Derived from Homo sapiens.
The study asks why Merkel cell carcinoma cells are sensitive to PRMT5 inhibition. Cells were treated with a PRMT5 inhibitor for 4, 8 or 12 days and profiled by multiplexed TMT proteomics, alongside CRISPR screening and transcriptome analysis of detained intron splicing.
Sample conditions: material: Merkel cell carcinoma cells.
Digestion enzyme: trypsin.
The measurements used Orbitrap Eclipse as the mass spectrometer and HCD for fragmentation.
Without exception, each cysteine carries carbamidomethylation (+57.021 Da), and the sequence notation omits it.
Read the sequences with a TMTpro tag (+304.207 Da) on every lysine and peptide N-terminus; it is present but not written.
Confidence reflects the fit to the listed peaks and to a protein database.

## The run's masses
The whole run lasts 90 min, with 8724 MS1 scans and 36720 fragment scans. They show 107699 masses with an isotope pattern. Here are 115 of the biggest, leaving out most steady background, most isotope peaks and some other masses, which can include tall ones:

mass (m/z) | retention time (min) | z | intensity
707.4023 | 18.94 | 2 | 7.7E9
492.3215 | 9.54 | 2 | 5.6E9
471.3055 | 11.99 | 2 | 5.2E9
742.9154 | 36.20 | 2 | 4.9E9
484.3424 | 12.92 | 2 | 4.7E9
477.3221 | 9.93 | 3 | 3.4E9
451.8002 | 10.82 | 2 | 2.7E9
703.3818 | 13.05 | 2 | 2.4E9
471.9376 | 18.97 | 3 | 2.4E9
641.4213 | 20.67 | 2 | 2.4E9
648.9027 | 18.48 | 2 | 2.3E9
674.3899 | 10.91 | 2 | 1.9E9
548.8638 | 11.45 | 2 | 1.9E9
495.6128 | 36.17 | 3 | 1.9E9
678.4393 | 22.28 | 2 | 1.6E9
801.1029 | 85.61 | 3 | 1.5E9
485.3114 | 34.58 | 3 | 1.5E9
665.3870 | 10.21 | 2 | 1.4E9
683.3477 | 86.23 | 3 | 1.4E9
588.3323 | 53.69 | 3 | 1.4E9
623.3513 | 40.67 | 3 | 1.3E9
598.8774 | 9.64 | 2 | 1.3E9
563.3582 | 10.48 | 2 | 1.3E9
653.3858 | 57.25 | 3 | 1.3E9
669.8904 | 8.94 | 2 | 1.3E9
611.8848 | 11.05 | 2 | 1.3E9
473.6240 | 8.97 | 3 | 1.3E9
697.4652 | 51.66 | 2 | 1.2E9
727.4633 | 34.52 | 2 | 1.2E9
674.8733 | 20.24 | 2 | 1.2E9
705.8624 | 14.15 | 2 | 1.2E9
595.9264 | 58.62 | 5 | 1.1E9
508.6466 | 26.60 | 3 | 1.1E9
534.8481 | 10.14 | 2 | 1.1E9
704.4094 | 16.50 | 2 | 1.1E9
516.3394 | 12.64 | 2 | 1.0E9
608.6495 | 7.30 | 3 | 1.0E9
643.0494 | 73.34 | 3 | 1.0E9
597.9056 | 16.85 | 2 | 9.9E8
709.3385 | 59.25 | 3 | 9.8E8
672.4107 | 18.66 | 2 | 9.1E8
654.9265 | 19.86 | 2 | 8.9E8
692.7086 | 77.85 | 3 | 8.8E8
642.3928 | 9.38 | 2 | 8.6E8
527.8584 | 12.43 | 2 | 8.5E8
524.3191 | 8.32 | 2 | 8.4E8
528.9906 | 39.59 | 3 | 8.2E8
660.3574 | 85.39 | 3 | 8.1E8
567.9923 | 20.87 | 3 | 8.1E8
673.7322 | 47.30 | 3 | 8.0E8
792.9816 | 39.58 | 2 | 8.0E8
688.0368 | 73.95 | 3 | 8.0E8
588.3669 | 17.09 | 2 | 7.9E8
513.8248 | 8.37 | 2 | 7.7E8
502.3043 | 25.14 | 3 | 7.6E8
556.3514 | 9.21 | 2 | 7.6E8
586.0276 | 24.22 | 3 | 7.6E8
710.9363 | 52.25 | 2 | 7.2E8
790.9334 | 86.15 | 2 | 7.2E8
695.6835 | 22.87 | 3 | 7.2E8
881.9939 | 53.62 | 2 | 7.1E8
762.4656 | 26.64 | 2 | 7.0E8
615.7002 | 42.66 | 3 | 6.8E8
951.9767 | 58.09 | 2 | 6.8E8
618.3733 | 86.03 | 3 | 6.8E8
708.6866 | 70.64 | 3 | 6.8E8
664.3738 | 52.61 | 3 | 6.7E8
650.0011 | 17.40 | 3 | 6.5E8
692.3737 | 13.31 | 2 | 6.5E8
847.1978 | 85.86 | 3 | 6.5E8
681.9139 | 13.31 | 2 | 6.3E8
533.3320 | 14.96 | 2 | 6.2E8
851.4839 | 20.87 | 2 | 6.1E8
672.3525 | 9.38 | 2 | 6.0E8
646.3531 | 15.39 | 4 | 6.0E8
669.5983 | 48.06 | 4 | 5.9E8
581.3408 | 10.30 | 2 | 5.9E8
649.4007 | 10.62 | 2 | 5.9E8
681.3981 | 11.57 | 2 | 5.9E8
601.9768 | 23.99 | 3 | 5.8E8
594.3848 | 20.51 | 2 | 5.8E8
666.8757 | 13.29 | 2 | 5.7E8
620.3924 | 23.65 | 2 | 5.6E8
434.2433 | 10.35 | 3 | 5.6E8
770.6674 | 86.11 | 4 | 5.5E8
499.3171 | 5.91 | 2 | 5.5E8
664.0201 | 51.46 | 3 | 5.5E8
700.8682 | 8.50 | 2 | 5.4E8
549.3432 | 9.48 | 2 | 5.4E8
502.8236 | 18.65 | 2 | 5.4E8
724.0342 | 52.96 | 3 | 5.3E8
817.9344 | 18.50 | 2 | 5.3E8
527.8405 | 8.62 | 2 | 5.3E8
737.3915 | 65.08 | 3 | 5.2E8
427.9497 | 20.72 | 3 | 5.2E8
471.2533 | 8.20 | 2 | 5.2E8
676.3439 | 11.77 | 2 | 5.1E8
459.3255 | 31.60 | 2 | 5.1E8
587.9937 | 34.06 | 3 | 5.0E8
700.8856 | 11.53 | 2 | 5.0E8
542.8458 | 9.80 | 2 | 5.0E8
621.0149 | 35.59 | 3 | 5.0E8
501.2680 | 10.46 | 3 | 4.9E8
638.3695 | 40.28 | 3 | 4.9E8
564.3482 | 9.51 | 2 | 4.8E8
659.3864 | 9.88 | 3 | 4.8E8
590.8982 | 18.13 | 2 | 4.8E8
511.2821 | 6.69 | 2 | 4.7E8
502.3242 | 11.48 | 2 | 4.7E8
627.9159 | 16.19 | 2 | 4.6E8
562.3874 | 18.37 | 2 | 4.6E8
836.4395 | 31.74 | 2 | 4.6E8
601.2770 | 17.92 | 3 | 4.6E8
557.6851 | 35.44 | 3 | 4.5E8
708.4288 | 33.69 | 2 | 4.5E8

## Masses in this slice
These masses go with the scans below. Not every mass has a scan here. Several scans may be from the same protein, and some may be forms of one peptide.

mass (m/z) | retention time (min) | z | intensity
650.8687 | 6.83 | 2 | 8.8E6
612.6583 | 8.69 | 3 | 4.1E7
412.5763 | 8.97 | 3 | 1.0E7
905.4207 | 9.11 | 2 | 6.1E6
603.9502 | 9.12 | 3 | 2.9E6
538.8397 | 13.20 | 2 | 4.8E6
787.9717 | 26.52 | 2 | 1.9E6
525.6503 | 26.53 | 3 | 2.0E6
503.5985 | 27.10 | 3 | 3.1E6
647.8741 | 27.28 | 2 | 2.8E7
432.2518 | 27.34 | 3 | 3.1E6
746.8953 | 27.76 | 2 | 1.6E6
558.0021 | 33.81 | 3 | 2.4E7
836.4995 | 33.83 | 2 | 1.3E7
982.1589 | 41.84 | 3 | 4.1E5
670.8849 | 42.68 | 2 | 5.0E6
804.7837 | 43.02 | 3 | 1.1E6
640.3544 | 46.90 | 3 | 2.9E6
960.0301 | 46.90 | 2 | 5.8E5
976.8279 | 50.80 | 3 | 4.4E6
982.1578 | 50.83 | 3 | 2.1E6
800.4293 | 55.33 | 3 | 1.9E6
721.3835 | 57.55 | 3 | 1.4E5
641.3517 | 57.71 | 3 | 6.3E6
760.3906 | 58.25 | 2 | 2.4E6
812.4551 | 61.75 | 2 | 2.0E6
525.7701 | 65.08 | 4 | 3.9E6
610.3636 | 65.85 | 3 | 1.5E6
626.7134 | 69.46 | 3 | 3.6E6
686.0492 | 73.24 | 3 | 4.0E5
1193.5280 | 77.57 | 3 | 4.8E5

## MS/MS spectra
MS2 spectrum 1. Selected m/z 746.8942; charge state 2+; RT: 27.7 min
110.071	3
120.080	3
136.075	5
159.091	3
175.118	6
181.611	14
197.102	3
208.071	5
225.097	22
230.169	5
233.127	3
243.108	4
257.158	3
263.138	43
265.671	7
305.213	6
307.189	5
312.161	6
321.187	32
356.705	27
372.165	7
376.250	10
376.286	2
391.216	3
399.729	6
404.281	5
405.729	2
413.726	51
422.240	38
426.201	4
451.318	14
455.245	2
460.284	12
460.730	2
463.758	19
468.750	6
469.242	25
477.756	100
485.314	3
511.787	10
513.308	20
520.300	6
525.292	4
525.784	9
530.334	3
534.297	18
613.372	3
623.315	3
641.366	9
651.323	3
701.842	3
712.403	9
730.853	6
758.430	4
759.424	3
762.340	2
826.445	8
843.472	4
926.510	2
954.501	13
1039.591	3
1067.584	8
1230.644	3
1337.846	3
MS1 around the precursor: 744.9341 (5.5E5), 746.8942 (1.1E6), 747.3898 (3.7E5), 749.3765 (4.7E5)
Assignments: 263.14 = y2 +PF, 426.20 = y3 +Y, 376.25 = b1 +A, 513.31 = b2 +H, 641.37 = b3 +Q, 712.40 = b4 +A, 826.45 = b5 +N, 413.73 = b5++, 954.50 = b6 +Q, 477.76 = b6++, 1067.58 = b7 +L, 534.30 = b7++, 1230.64 = b8 +Y, 468.75 = b6-H2O++, 469.24 = b6-NH3++, 525.29 = b7-H2O++, 525.78 = b7-NH3++, 485.31 = a2, 613.37 = a3, 926.51 = a6, 1039.59 = a7, 243.11 = NQ internal, 110.07 = imm. H, 120.08 = imm. F, 136.08 = imm. Y, 305.21 = tag ion
Plausible peptides: {"AHQANQLYPF": "99%"}
From: Cytoplasmic dynein 1 heavy chain 1 (DYNC1H1, Q14204)

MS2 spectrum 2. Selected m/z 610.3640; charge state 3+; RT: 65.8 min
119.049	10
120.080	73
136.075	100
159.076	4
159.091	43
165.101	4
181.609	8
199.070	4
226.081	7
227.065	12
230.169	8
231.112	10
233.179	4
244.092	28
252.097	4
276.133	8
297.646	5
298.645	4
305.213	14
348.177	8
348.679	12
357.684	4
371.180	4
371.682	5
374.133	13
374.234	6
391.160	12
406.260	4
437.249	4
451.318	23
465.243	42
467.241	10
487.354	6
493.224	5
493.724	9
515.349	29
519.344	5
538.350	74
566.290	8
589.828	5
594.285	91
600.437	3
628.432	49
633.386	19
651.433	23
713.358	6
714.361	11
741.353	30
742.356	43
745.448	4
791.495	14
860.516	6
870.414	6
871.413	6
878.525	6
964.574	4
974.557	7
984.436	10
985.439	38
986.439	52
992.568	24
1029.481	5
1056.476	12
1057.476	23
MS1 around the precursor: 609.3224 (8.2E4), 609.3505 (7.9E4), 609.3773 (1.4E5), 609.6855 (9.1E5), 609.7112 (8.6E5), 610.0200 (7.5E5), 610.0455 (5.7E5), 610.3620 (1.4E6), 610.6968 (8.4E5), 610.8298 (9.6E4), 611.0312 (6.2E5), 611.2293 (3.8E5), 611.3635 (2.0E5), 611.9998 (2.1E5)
Assignments: 451.32 = y1 +K, 538.35 = y2 +S, 651.43 = y3 +L, 515.35 = b2 +PI, 628.43 = b3 +L, 791.50 = b4 +Y, 878.53 = b5 +S, 992.57 = b6 +N, 860.52 = b5-H2O, 974.56 = b6-H2O, 487.35 = a2, 600.44 = a3, 964.57 = a6, 136.08 = imm. Y, 159.09 = imm. W, 305.21 = tag ion
Plausible peptides: {"PILYSNWLSK": "99%"}
From: Cytoplasmic dynein 1 heavy chain 1 (DYNC1H1, Q14204)

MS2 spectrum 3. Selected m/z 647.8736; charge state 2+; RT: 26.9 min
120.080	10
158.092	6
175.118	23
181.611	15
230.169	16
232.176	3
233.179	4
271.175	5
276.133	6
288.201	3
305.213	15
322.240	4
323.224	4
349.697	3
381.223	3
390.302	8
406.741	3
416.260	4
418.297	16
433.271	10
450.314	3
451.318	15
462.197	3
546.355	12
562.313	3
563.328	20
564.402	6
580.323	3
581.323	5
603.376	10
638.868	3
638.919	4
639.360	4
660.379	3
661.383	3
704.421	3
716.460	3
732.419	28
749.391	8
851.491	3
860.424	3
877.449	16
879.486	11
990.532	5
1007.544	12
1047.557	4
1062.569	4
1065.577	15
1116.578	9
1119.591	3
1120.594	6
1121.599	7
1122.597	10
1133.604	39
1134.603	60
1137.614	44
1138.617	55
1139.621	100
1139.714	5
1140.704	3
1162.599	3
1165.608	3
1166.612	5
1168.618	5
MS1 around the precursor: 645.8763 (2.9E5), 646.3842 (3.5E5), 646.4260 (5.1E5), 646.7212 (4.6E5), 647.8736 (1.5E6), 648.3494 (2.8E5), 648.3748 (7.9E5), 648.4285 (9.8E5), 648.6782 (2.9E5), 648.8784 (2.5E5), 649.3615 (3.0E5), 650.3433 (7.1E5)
Assignments: 175.12 = y1 +R, 288.20 = y2 +L, 416.26 = y3 +Q, 563.33 = y4 +F, 749.39 = y6 +GE, 877.45 = y7 +Q, 418.30 = b1 +L, 546.36 = b2 +Q, 603.38 = b3 +G, 732.42 = b4 +E, 879.49 = b5 +F, 1007.54 = b6 +Q, 158.09 = y1-NH3, 271.18 = y2-NH3, 860.42 = y7-NH3, 390.30 = a1, 704.42 = a4, 851.49 = a5, 638.87 = p-H2O++, 639.36 = p-NH3++, 462.20 = QGEF internal, 120.08 = imm. F, 305.21 = tag ion
Plausible peptides: {"LQGEFQLR": "99%"}
From: Cytoplasmic dynein 1 heavy chain 1 (DYNC1H1, Q14204)

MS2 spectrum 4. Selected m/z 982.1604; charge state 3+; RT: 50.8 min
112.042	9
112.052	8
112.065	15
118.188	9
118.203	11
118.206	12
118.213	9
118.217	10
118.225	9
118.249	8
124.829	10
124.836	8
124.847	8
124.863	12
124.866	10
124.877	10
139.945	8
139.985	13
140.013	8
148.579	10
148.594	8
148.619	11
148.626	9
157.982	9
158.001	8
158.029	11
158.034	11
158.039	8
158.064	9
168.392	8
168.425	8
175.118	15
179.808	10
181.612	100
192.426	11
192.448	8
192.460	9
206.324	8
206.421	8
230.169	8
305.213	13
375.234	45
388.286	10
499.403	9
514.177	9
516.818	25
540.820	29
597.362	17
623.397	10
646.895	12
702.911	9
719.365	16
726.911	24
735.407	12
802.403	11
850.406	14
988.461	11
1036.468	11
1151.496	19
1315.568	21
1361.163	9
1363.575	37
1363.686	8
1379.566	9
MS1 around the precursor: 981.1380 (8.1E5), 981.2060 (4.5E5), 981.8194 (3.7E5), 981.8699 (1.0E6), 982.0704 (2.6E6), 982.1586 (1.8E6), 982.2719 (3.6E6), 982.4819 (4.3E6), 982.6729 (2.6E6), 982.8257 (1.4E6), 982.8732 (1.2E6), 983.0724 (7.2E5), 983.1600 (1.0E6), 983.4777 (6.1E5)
Assignments: 175.12 = y1 +R, 375.23 = y3 +SL, 719.37 = y7, 850.41 = y8 +M, 1036.47 = y10 +AD, 1151.50 = y11 +D, 1379.57 = y13 +P(ox)D, 540.82 = b4++, 597.36 = b5++ +I, 646.90 = b6++ +V, 726.91 = b7++ +C, 305.21 = tag ion
Plausible peptides: {"MKPDIVCIP(ox)DDADMGTADSLR": "85%", "M(ox)KPDIVCIPDDADMGTADSLR": "10%"}
The fragments leave the site open.
From: Translation initiation factor eIF2B subunit gamma (EIF2B3, Q9NR50)

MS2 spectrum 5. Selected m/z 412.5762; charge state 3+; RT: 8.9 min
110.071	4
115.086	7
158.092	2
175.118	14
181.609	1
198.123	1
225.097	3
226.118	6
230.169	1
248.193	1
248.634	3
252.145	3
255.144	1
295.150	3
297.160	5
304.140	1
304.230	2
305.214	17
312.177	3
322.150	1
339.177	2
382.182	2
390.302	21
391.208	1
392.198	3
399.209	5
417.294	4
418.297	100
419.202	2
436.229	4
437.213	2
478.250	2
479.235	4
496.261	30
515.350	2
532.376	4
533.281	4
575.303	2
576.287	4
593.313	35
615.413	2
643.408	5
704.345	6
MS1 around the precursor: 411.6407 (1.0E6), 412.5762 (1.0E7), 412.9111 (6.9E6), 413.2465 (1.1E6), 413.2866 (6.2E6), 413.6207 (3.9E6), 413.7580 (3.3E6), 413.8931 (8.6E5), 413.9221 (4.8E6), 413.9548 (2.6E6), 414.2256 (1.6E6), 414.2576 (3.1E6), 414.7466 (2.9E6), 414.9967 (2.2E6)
Assignments: 175.12 = y1 +R, 312.18 = y2 +H, 399.21 = y3 +S, 496.26 = y4 +P, 248.63 = y4++, 593.31 = y5 +P, 297.16 = y5++, 418.30 = b1 +L, 515.35 = b2 +P, 643.41 = b3 +Q, 158.09 = y1-NH3, 295.15 = y2-NH3, 382.18 = y3-NH3, 478.25 = y4-H2O, 479.24 = y4-NH3, 575.30 = y5-H2O, 576.29 = y5-NH3, 704.35 = y6-NH3, 390.30 = a1, 615.41 = a3, 198.12 = PQ-CO internal, 225.10 = SH internal, 226.12 = PQ internal, 304.14 = PSH-H2O internal, 322.15 = PSH internal, 419.20 = PPSH internal, 110.07 = imm. H, 305.21 = tag ion
Plausible peptides: {"LPQPPSHR": "99%"}
From: Cytoplasmic dynein 1 heavy chain 1 (DYNC1H1, Q14204)

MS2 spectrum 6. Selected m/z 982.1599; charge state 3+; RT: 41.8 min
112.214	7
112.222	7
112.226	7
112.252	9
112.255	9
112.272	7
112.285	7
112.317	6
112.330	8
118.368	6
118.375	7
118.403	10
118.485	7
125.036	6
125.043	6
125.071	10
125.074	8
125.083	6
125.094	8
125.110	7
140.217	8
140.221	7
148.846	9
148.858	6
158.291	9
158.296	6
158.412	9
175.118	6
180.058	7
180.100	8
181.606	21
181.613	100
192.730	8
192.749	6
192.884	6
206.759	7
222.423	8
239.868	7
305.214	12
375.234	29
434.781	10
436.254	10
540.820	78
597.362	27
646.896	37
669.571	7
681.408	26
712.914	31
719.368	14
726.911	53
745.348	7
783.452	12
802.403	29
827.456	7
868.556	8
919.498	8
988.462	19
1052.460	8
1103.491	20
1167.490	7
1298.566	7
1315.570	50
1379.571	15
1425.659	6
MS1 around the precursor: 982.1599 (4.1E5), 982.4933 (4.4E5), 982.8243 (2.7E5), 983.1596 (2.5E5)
Same precursor as scan 4, but 9 min earlier. A modification may sit on another residue here, which would move the fragments between the two sites. Shared peaks include scan 4's b4++, b5++, b6++, b7++, y1, y3, y7 and y13.
Assignments: 175.12 = y1 +R, 375.23 = y3 +SL, 719.37 = y7, 1052.46 = y10 +ADM(ox), 1167.49 = y11 +D, 1379.57 = y13 +PD, 436.25 = b1 +M, 868.56 = b2 +K, 434.78 = b2++, 540.82 = b4++ +PD, 597.36 = b5++ +I, 646.90 = b6++ +V, 726.91 = b7++ +C, 783.45 = b8++ +I, 802.40 = y8-CH4SO, 988.46 = y10-CH4SO, 1103.49 = y11-CH4SO, 1315.57 = y13-CH4SO, 305.21 = tag ion
Plausible peptides: {"MKPDIVCIPDDADM(ox)GTADSLR": "99%"}
From: Translation initiation factor eIF2B subunit gamma (EIF2B3, Q9NR50)

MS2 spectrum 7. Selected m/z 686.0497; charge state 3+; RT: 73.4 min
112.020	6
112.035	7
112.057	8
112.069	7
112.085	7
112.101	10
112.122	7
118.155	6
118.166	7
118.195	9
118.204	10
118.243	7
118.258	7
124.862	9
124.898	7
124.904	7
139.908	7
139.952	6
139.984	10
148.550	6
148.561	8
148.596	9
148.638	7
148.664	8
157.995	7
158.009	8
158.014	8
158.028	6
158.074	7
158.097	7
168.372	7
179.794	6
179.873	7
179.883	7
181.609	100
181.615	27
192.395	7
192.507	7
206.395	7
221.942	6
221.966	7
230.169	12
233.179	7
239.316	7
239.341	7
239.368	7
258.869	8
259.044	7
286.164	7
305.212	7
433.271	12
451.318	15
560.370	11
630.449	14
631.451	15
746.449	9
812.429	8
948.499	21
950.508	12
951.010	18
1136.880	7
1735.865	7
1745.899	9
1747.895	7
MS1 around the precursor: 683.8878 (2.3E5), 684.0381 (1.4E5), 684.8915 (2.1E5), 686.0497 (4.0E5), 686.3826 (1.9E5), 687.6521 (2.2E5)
Assignments: no ion series assigned
Plausible peptides: unidentified

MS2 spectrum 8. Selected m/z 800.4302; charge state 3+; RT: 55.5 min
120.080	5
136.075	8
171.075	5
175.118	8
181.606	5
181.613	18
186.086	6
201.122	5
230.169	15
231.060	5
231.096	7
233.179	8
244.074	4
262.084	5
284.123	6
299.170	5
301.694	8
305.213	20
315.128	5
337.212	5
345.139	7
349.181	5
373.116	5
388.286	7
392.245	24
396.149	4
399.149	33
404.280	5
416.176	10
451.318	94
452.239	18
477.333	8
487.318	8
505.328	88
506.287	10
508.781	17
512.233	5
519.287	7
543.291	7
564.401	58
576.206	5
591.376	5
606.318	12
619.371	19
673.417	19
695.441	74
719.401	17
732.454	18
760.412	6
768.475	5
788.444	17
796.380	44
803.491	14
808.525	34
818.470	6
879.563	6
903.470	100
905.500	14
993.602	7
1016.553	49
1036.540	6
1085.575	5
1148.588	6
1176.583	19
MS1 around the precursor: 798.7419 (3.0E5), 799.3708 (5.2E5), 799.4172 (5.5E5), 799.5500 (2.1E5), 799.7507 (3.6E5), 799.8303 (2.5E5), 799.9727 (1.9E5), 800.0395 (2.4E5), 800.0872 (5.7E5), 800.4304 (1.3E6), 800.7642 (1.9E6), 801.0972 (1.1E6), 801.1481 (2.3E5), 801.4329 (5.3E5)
Assignments: 451.32 = y1 +K, 564.40 = y2 +L, 695.44 = y3 +M, 808.53 = y4 +I, 879.56 = y5 +A, 993.60 = y6 +N, 392.25 = b1 +S, 505.33 = b2 +L, 673.42 = b4 +PA, 788.44 = b5 +D, 903.47 = b6 +D, 1016.55 = b7 +L, 1176.58 = b8 +C, 487.32 = b2-H2O, 477.33 = a2, 1148.59 = a8, 186.09 = NA internal, 231.06 = DD internal, 231.10 = TE internal, 244.07 = CT-H2O internal, 262.08 = CT internal, 284.12 = PAD internal, 299.17 = NAI internal, 315.13 = ENA internal, 345.14 = TEN internal, 399.15 = PADD internal, 416.18 = TENA internal, 512.23 = PADDL internal, 305.21 = tag ion
Plausible peptides: {"SLPADDLCTENAIMLK": "99%"}
From: Cytoplasmic dynein 1 heavy chain 1 (DYNC1H1, Q14204)

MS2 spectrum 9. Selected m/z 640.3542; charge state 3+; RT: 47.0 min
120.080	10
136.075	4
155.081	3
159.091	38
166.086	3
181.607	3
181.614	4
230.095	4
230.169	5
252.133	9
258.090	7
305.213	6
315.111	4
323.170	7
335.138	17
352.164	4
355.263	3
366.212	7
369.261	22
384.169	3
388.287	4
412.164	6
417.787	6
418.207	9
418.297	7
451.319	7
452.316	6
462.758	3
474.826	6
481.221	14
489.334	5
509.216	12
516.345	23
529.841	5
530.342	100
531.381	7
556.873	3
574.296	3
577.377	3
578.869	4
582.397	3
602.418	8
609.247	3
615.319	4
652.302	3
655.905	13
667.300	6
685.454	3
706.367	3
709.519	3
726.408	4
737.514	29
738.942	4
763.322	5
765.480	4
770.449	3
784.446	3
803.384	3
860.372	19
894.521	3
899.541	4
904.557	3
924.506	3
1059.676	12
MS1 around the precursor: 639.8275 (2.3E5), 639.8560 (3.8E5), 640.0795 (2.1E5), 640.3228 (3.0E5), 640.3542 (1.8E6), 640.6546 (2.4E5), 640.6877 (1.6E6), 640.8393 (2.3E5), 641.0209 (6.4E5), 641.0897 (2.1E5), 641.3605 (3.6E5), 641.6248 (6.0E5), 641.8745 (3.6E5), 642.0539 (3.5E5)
Assignments: 166.09 = y1 +F, 352.16 = y2 +W, 609.25 = y4 +PC, 763.32 = y6 +PG, 860.37 = y7 +P, 737.51 = b1 +K, 369.26 = b1++, 417.79 = b2++ +P, 1059.68 = b4 +PQ, 530.34 = b4++, 578.87 = b5++ +P, 655.91 = b7++ +PG, 784.45 = b9++ +PC, 709.52 = a1, 155.08 = PG internal, 230.10 = PC-CO internal, 252.13 = PPG internal, 258.09 = PC internal, 315.11 = GPC internal, 323.17 = PPQ internal, 412.16 = PGPC internal, 509.22 = PPGPC internal, 574.30 = PPQPPG internal, 120.08 = imm. F, 159.09 = imm. W, 305.21 = tag ion
Plausible peptides: {"KPPQPPGPCWF": "99%"}
From: CWF19-like protein 1 (CWF19L1, Q69YN2)

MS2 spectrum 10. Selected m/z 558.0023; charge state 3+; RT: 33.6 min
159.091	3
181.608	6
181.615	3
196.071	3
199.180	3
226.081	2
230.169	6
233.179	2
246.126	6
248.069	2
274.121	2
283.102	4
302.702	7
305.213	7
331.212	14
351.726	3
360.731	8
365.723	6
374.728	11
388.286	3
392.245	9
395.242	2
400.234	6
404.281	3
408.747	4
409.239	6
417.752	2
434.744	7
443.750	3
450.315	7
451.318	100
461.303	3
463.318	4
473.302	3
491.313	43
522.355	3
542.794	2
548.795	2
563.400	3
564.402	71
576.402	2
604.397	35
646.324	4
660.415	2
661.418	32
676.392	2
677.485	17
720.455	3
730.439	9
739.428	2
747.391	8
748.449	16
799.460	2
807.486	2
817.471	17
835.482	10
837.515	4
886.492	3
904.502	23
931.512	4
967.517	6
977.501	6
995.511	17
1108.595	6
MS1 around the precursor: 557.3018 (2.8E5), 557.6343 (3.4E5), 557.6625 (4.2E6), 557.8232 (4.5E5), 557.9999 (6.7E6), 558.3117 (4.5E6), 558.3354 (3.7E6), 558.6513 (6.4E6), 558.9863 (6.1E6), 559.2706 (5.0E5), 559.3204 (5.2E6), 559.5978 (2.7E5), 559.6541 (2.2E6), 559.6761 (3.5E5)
Assignments: 451.32 = y1 +K, 564.40 = y2 +I, 677.49 = y3 +L, 837.52 = y4 +C, 392.25 = b1 +S, 491.31 = b2 +V, 604.40 = b3 +I, 661.42 = b4 +G, 748.45 = b5 +S, 835.48 = b6 +S, 995.51 = b7 +C, 1108.60 = b8 +L, 473.30 = b2-H2O, 730.44 = b5-H2O, 817.47 = b6-H2O, 977.50 = b7-H2O, 463.32 = a2, 576.40 = a3, 720.46 = a5, 807.49 = a6, 967.52 = a7, 246.13 = CL-CO internal, 248.07 = SC internal, 274.12 = CL internal, 305.21 = tag ion
Plausible peptides: {"SVIGSSCLIK": "99%"}
From: Translation initiation factor eIF2B subunit gamma (EIF2B3, Q9NR50)

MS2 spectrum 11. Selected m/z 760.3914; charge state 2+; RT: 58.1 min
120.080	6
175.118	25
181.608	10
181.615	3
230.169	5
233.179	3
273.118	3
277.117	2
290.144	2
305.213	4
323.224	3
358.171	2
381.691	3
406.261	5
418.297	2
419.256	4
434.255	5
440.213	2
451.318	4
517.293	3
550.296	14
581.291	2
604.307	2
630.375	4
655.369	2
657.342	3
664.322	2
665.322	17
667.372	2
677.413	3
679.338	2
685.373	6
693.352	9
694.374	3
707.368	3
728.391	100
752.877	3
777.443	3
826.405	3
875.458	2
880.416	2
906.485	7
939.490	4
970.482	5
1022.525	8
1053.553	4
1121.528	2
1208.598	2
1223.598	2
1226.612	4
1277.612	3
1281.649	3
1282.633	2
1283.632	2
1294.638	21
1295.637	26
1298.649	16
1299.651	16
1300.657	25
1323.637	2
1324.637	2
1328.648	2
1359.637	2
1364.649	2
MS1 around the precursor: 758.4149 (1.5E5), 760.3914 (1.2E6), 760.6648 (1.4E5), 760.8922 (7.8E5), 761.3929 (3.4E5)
Assignments: 175.12 = y1 +R, 290.14 = y2 +D, 550.30 = y4 +FI, 679.34 = y5 +E, 826.41 = y6 +F, 939.49 = y7 +L, 434.26 = b1 +E, 581.29 = b2 +M(ox), 694.37 = b3 +L, 970.48 = b5 +FE, 273.12 = y2-NH3, 1022.53 = y8-CH4SO, 517.29 = b2-CH4SO, 630.38 = b3-CH4SO, 777.44 = b4-CH4SO, 906.49 = b5-CH4SO, 1053.55 = b6-CH4SO, 406.26 = a1, 728.39 = p-CH4SO++, 120.08 = imm. F, 305.21 = tag ion
Plausible peptides: {"EM(ox)LFEFIDR": "99%"}
From: mRNA-capping enzyme (RNGTT, O60942)

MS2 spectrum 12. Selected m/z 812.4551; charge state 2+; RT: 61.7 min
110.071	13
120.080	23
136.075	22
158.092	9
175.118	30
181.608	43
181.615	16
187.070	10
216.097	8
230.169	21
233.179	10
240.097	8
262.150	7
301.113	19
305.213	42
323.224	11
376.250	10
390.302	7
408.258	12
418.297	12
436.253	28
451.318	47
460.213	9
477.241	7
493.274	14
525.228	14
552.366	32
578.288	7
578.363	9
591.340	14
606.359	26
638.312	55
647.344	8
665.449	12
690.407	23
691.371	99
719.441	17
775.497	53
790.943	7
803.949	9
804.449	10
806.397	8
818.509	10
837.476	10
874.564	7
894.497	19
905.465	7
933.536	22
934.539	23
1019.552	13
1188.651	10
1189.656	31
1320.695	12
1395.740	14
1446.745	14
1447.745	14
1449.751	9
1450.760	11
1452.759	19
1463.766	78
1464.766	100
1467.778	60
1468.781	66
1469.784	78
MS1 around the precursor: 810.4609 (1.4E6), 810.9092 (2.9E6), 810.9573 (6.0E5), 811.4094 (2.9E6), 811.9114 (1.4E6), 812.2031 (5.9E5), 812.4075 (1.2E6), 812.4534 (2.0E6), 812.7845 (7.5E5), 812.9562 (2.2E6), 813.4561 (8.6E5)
Assignments: 175.12 = y1 +R, 262.15 = y2 +S, 477.24 = y4 +NT, 578.29 = y5 +T, 691.37 = y6 +L, 806.40 = y7 +D, 905.47 = y8 +V, 1188.65 = y11 +GLL, 436.25 = b1 +M, 493.27 = b2 +G, 606.36 = b3 +L, 719.44 = b4 +L, 818.51 = b5 +V, 933.54 = b6 +D, 158.09 = y1-NH3, 460.21 = y4-NH3, 408.26 = a1, 578.36 = a3, 305.21 = tag ion, 934.54 = b6 isotope
Plausible peptides: {"MGLLVDLTNTSR": "99%"}
From: mRNA-capping enzyme (RNGTT, O60942)

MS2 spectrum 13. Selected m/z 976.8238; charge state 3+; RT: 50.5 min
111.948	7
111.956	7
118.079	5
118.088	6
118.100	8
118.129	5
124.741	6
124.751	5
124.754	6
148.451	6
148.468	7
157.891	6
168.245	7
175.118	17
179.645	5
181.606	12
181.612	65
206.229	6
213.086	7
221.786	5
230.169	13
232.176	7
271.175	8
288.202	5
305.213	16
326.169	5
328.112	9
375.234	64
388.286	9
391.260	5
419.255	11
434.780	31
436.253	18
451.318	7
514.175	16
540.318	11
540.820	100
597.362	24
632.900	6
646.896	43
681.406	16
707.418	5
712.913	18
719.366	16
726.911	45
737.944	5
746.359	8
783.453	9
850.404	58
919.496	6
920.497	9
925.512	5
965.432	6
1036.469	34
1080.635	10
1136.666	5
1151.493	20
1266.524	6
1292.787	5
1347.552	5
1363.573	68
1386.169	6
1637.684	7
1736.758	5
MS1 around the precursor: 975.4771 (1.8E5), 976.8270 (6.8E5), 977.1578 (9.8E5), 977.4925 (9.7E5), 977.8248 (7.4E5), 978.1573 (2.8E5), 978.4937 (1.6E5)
Compared with scan 6, this peptide measures about 16.01 Da lighter. The peaks in common include that scan's b4++, b5++, b6++, b7++, b8++, y1, y3 and y7. Moved by the same mass: that scan's y10 to 1036.47, y11 to 1151.49, y13 to 1363.57.
Assignments: 175.12 = y1 +R, 288.20 = y2 +L, 375.23 = y3 +S, 719.37 = y7, 850.40 = y8 +M, 965.43 = y9 +D, 1036.47 = y10 +A, 1151.49 = y11 +D, 1266.52 = y12 +D, 1363.57 = y13 +P, 436.25 = b1 +M, 434.78 = b2++ +K, 1080.64 = b4 +PD, 540.82 = b4++, 597.36 = b5++ +I, 1292.79 = b6 +V, 646.90 = b6++, 726.91 = b7++ +C, 783.45 = b8++ +I, 271.18 = y2-NH3, 213.09 = PD internal, 326.17 = PDI internal, 328.11 = PDD internal, 514.18 = PDDAD internal, 305.21 = tag ion
Plausible peptides: {"MKPDIVCIPDDADMGTADSLR": "99%"}
From: Translation initiation factor eIF2B subunit gamma (EIF2B3, Q9NR50)

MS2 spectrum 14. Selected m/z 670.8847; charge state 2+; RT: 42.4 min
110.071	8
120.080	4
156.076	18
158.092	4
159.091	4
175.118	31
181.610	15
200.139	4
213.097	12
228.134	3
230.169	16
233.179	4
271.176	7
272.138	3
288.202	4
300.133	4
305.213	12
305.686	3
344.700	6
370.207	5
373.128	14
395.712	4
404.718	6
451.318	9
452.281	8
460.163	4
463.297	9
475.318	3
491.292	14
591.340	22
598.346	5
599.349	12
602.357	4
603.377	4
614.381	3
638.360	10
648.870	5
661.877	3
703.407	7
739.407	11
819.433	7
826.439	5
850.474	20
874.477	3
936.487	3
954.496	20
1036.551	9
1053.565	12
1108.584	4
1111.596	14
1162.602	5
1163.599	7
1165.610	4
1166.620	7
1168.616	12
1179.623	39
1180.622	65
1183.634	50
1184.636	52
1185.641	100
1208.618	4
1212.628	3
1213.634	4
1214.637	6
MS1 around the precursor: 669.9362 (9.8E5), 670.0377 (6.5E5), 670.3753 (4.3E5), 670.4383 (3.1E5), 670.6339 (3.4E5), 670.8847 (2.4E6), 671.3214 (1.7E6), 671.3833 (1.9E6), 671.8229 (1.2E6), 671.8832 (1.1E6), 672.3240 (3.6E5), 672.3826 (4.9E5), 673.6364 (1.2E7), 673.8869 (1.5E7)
Assignments: 175.12 = y1 +R, 288.20 = y2 +I, 602.36 = y5 +SQV, 703.41 = y6 +T, 850.47 = y7 +F, 491.29 = b1 +W, 638.36 = b2 +F, 739.41 = b3 +T, 826.44 = b4 +S, 954.50 = b5 +Q, 1053.57 = b6 +V, 158.09 = y1-NH3, 271.18 = y2-NH3, 936.49 = b5-H2O, 463.30 = a1, 661.88 = p-H2O++, 120.08 = imm. F, 159.09 = imm. W, 305.21 = tag ion
Plausible peptides: {"WFTSQVIR": "99%"}
From: Cytoplasmic dynein 1 heavy chain 1 (DYNC1H1, Q14204)

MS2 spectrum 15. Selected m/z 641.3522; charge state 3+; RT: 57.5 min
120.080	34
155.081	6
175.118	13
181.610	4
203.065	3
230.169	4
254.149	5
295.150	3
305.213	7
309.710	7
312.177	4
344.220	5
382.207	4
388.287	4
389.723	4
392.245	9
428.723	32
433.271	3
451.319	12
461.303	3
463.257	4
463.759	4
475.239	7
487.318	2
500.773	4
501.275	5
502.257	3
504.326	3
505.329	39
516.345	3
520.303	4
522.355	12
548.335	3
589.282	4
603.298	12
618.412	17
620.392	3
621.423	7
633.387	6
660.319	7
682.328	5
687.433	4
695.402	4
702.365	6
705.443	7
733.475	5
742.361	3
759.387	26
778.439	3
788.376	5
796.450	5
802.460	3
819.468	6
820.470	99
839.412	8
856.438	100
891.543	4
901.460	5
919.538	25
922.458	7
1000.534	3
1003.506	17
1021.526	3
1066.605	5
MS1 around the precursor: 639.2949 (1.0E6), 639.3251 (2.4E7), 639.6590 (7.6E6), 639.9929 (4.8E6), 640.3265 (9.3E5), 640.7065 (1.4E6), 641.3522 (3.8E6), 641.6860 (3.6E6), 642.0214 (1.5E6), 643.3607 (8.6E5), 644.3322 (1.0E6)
Assignments: 175.12 = y1 +R, 312.18 = y2 +H, 475.24 = y3 +Y, 603.30 = y4 +Q, 702.37 = y5 +V, 759.39 = y6 +G, 856.44 = y7 +P, 428.72 = y7++, 1003.51 = y8 +F, 502.26 = y8++, 392.25 = b1 +S, 505.33 = b2 +L, 618.41 = b3 +L, 705.44 = b4 +S, 820.47 = b5 +D, 919.54 = b6 +V, 1066.61 = b7 +F, 295.15 = y2-NH3, 742.36 = y6-NH3, 839.41 = y7-NH3, 487.32 = b2-H2O, 687.43 = b4-H2O, 802.46 = b5-H2O, 891.54 = a6, 155.08 = PG internal, 203.07 = SD internal, 254.15 = PGV internal, 382.21 = PGVQ internal, 682.33 = PGVQYH internal, 120.08 = imm. F, 305.21 = tag ion
Plausible peptides: {"SLLSDVFPGVQYHR": "99%"}
From: Cytoplasmic dynein 1 heavy chain 1 (DYNC1H1, Q14204)

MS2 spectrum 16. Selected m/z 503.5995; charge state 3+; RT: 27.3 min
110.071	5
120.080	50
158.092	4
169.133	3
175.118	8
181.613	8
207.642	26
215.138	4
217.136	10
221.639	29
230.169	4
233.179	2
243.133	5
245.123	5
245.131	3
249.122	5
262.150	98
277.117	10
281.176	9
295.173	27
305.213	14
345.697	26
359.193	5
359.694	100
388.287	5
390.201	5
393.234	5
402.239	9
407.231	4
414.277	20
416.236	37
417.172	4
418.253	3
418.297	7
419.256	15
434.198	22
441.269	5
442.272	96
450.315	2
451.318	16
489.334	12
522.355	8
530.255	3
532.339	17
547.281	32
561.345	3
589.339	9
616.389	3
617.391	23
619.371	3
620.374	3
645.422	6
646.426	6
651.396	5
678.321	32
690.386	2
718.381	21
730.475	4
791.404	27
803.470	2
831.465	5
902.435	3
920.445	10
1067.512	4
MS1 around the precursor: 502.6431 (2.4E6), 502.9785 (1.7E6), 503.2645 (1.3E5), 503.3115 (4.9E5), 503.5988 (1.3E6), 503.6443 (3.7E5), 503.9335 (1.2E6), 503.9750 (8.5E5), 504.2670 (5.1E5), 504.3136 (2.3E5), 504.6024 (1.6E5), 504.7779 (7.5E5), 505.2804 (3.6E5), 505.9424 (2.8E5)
Assignments: 175.12 = y1 +R, 262.15 = y2 +S, 434.20 = y4 +GD, 547.28 = y5 +I, 678.32 = y6 +M, 791.40 = y7 +L, 920.45 = y8 +E, 1067.51 = y9 +F, 442.27 = b1 +H, 221.64 = b1++, 589.34 = b2 +F, 295.17 = b2++, 718.38 = b3 +E, 359.69 = b3++, 831.47 = b4 +L, 416.24 = b4++, 158.09 = y1-NH3, 245.12 = y2-NH3, 417.17 = y4-NH3, 530.26 = y5-NH3, 902.44 = y8-H2O, 407.23 = b4-H2O++, 414.28 = a1, 561.35 = a2, 690.39 = a3, 803.47 = a4, 215.14 = EL-CO internal, 217.14 = LM-CO internal, 243.13 = EL internal, 245.13 = LM internal, 249.12 = FE-CO internal, 277.12 = FE internal, 390.20 = FEL internal, 110.07 = imm. H, 120.08 = imm. F, 305.21 = tag ion
Plausible peptides: {"HFELMIGDSR": "99%"}
From: Transcription elongation factor, mitochondrial (TEFM, Q96QE5)

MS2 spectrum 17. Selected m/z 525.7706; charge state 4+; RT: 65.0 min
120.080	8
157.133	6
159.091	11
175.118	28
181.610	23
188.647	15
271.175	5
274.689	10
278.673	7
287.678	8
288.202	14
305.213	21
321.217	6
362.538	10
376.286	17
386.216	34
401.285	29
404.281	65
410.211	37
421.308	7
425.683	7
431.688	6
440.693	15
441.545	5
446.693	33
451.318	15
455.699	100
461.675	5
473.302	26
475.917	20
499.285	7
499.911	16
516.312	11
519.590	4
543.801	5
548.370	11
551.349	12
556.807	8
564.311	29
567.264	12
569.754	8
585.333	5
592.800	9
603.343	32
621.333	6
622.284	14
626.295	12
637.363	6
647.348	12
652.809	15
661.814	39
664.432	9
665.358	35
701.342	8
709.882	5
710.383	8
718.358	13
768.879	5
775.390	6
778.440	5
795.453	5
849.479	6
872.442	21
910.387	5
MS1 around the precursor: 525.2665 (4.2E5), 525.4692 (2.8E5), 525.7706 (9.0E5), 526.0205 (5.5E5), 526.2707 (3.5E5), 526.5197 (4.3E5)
Assignments: no ion series assigned
Plausible peptides: no reliable match

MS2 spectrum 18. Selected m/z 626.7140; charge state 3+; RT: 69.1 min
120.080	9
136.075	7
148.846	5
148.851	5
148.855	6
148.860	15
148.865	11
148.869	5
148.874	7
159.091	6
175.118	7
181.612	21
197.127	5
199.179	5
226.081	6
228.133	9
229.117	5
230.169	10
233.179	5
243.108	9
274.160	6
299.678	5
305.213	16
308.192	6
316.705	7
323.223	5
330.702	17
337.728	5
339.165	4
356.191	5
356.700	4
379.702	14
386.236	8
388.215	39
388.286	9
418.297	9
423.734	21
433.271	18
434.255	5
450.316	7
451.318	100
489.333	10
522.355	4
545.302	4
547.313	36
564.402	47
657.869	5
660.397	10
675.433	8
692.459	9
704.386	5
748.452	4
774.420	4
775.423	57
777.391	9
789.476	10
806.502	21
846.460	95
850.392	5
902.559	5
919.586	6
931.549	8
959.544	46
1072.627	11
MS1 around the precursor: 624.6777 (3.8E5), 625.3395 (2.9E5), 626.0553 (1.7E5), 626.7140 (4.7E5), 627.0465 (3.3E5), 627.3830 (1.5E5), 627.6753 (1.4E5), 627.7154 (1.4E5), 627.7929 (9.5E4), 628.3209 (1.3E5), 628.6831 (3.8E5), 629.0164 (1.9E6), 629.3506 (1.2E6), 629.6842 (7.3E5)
Assignments: 451.32 = y1 +K, 564.40 = y2 +L, 692.46 = y3 +Q, 806.50 = y4 +N, 919.59 = y5 +L, 433.27 = b1 +Q, 547.31 = b2 +N, 660.40 = b3 +L, 775.42 = b4 +D, 846.46 = b5 +A, 959.54 = b6 +L, 1072.63 = b7 +L, 675.43 = y3-NH3, 789.48 = y4-NH3, 902.56 = y5-NH3, 931.55 = a6, 228.13 = NL internal, 229.12 = LD internal, 243.11 = NQ internal, 356.19 = LNQ internal, 305.21 = tag ion
Plausible peptides: {"QNLDALLNQLK": "99%"}
From: Cytoplasmic dynein 1 heavy chain 1 (DYNC1H1, Q14204)

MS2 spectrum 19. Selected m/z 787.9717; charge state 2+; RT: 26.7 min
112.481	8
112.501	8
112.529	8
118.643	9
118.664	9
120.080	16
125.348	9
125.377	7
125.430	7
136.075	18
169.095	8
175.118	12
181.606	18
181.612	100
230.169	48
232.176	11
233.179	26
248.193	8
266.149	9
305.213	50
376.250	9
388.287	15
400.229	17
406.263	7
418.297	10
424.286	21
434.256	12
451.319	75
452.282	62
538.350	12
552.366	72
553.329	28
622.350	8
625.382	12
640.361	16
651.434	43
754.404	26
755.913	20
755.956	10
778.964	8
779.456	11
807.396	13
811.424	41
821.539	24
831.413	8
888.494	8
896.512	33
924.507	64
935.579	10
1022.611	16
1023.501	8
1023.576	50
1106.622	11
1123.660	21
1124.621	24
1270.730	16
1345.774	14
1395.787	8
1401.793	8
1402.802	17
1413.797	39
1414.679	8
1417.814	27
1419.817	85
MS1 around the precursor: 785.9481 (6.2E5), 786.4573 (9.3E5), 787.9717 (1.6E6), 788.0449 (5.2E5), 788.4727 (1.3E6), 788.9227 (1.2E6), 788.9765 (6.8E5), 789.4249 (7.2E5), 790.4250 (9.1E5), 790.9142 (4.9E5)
Assignments: 451.32 = y1 +K, 552.37 = y2 +T, 651.43 = y3 +V, 821.54 = y5 +GL, 935.58 = y6 +N, 1022.61 = y7 +S, 1123.66 = y8 +T, 452.28 = b1 +F, 553.33 = b2 +T, 640.36 = b3 +S, 754.40 = b4 +N, 811.42 = b5 +G, 924.51 = b6 +L, 1023.58 = b7 +V, 1124.62 = b8 +T, 622.35 = b3-H2O, 1106.62 = b8-H2O, 424.29 = a1, 896.51 = a6, 778.96 = p-H2O++, 779.46 = p-NH3++, 120.08 = imm. F, 305.21 = tag ion
Plausible peptides: {"FTSNGLVTK": "99%"}
From: Cytoplasmic dynein 1 heavy chain 1 (DYNC1H1, Q14204)

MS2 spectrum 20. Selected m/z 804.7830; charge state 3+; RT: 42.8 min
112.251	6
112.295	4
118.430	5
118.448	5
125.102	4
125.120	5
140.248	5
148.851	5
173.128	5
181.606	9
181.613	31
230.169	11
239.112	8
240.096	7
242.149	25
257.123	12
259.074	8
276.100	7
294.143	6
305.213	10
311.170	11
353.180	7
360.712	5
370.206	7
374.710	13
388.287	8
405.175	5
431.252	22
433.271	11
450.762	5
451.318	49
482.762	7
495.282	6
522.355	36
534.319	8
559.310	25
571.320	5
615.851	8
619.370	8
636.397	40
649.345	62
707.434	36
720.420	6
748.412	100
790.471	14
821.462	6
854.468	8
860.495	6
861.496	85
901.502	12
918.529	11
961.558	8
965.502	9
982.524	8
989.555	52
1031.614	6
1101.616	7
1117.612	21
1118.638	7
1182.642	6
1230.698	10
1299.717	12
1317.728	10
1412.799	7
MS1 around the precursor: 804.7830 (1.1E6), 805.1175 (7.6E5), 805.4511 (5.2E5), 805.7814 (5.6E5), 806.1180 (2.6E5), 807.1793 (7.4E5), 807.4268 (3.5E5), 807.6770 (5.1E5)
Assignments: 451.32 = y1 +K, 522.36 = y2 +A, 636.40 = y3 +N, 707.43 = y4 +A, 854.47 = y5 +M(ox), 982.52 = y6 +Q, 1182.64 = y8 +SI, 433.27 = b1 +Q, 534.32 = b2 +T, 649.35 = b3 +D, 748.41 = b4 +V, 861.50 = b5 +L, 989.56 = b6 +Q, 1117.61 = b7 +Q, 1230.70 = b8 +L, 1317.73 = b9 +S, 619.37 = y3-NH3, 790.47 = y5-CH4SO, 918.53 = y6-CH4SO, 965.50 = y6-NH3, 1031.61 = y7-CH4SO, 1118.64 = y8-CH4SO, 1299.72 = b9-H2O, 1412.80 = b10-H2O, 720.42 = a4, 961.56 = a6, 242.15 = LQ internal, 257.12 = QQ internal, 276.10 = QM(ox) internal, 370.21 = LQQ internal, 305.21 = tag ion
Plausible peptides: {"QTDVLQQLSIQM(ox)ANAK": "99%"}
From: Cytoplasmic dynein 1 heavy chain 1 (DYNC1H1, Q14204)

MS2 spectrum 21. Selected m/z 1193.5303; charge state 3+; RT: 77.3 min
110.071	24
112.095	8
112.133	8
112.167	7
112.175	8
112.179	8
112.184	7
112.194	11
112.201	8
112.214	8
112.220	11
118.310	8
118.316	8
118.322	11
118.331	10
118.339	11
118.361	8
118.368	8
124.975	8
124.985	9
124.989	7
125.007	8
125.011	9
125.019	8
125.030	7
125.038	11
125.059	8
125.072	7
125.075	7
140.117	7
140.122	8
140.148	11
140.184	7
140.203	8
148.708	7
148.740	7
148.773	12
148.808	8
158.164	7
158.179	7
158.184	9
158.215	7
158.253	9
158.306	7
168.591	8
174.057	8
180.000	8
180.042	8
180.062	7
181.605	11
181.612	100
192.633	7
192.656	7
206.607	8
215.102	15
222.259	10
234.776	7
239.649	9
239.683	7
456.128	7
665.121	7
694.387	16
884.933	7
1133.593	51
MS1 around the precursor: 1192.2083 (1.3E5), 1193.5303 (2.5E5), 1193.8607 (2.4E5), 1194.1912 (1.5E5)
Assignments: no ion series assigned
Plausible peptides: no peptide assigned

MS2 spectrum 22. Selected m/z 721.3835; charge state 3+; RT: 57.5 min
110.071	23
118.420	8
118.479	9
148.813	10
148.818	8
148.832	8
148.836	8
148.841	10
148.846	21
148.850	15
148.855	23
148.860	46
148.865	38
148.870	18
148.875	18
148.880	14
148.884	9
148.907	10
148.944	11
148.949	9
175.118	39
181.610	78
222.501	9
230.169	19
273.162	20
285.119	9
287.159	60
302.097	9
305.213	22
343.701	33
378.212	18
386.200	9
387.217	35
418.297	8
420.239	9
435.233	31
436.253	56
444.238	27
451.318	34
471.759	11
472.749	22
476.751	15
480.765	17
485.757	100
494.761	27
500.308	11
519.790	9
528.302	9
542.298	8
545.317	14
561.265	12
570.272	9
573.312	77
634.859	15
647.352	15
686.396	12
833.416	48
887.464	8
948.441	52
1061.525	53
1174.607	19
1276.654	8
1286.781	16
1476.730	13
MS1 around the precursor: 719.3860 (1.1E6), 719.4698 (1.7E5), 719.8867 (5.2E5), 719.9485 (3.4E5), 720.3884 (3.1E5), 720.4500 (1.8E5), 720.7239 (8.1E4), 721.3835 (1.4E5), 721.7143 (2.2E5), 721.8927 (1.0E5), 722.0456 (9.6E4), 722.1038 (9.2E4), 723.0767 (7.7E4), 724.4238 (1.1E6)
Assignments: 175.12 = y1 +R, 647.35 = y5, 833.42 = y7 +GE, 948.44 = y8 +D, 1061.53 = y9 +L, 1174.61 = y10 +L, 1476.73 = y13 +SNT, 436.25 = b1 +M, 573.31 = b2 +H, 287.16 = b2++, 686.40 = b3 +L, 343.70 = b3++, 387.22 = b4++ +S, 887.46 = b5 +N, 444.24 = b5++, 494.76 = b6++ +T, 386.20 = y3-NH3, 378.21 = b4-H2O++, 435.23 = b5-H2O++, 485.76 = b6-H2O++, 542.30 = b7-H2O++, 545.32 = a2, 302.10 = DGE internal, 110.07 = imm. H, 305.21 = tag ion
Plausible peptides: {"MHLSNTLLDGEMIIDR": "90%"}
From: mRNA-capping enzyme (RNGTT, O60942)

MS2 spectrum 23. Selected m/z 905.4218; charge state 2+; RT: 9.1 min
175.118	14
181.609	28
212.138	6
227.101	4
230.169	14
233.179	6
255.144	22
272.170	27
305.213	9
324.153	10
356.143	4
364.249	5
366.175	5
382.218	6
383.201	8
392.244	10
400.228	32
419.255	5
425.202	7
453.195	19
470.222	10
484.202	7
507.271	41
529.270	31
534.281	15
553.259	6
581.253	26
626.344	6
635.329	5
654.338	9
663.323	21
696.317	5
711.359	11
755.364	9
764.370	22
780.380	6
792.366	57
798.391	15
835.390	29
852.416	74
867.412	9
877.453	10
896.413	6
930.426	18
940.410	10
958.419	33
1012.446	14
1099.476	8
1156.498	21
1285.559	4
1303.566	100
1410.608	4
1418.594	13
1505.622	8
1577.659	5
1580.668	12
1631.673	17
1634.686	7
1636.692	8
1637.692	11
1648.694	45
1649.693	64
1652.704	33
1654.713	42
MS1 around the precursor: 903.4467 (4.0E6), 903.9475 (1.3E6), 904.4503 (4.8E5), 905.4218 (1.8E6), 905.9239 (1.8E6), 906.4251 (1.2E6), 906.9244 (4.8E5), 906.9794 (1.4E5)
Assignments: 175.12 = y1 +R, 272.17 = y2 +P, 400.23 = y3 +Q, 529.27 = y4 +E, 755.36 = y6 +PE, 852.42 = y7 +P, 1012.45 = y8 +C, 1099.48 = y9 +S, 1156.50 = y10 +G, 1303.57 = y11 +F, 1418.59 = y12 +D, 392.24 = b1 +S, 507.27 = b2 +D, 654.34 = b3 +F, 711.36 = b4 +G, 798.39 = b5 +S, 958.42 = b6 +C, 1410.61 = b10, 255.14 = y2-NH3, 382.22 = y3-H2O, 383.20 = y3-NH3, 835.39 = y7-NH3, 1285.56 = y11-H2O, 780.38 = b5-H2O, 940.41 = b6-H2O, 364.25 = a1, 626.34 = a3, 930.43 = a6, 896.41 = p-H2O++, 227.10 = PE internal, 324.15 = PPE internal, 356.14 = PEE internal, 453.20 = PPEE internal, 484.20 = PEEQ internal, 581.25 = PPEEQ internal, 305.21 = tag ion
Plausible peptides: {"SDFGSCPPEEQPR": "99%"}
From: Esterase OVCA2 (OVCA2, Q8WZ82)

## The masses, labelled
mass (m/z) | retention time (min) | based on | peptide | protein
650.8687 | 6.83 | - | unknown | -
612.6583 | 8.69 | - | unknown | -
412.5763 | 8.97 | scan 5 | LPQPPSHR | DYNC1H1
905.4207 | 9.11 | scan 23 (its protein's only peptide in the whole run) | SDFGSCPPEEQPR | OVCA2 (rests on one peptide)
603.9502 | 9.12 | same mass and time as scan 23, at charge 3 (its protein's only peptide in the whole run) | SDFGSCPPEEQPR | OVCA2 (rests on one peptide)
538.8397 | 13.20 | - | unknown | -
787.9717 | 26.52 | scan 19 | FTSNGLVTK | DYNC1H1
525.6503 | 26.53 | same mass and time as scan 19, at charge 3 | FTSNGLVTK | DYNC1H1
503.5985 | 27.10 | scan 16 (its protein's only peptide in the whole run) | HFELMIGDSR | TEFM (rests on one peptide)
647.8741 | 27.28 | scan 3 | LQGEFQLR | DYNC1H1
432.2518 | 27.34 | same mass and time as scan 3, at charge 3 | LQGEFQLR | DYNC1H1
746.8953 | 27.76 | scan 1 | AHQANQLYPF | DYNC1H1
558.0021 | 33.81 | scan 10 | SVIGSSCLIK | EIF2B3
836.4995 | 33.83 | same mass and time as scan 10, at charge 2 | SVIGSSCLIK | EIF2B3
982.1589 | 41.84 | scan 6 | MKPDIVCIPDDADM(ox)GTADSLR | EIF2B3
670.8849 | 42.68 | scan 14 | WFTSQVIR | DYNC1H1
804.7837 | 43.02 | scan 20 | QTDVLQQLSIQM(ox)ANAK | DYNC1H1
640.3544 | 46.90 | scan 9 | KPPQPPGPCWF | CWF19L1
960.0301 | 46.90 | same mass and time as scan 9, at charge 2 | KPPQPPGPCWF | CWF19L1
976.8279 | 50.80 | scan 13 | MKPDIVCIPDDADMGTADSLR | EIF2B3
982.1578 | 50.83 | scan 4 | MKPDIVCIP(ox)DDADMGTADSLR (site uncertain) | EIF2B3
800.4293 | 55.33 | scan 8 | SLPADDLCTENAIMLK | DYNC1H1
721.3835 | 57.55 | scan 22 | MHLSNTLLDGEMIIDR | RNGTT
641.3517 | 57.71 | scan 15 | SLLSDVFPGVQYHR | DYNC1H1
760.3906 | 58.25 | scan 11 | EM(ox)LFEFIDR | RNGTT
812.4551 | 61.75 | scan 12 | MGLLVDLTNTSR | RNGTT
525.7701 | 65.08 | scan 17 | unknown | -
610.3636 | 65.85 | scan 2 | PILYSNWLSK | DYNC1H1
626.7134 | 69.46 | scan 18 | QNLDALLNQLK | DYNC1H1
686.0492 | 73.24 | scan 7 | unknown | -
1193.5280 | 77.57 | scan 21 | unknown | -

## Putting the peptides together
- Scans 1, 2, 3, 5, 8, 14, 15, 18, 19 and 20: 10 peptides of Cytoplasmic dynein 1 heavy chain 1 (DYNC1H1, Q14204). These scans cover residues 768-777, 1361-1371, 1850-1865, 2159-2172, 2427-2435, 2870-2879, 3053-3060, 3133-3140, 3566-3581 and 3734-3741 of its 4646 residues.
- Scans 4, 6, 10 and 13: 2 peptides of Translation initiation factor eIF2B subunit gamma (EIF2B3, Q9NR50). These scans cover residues 71-91 and 373-382 of its 452 residues.
- Scans 11, 12 and 22: 3 peptides of mRNA-capping enzyme (RNGTT, O60942). These scans cover residues 61-72, 335-350 and 556-564 of its 597 residues.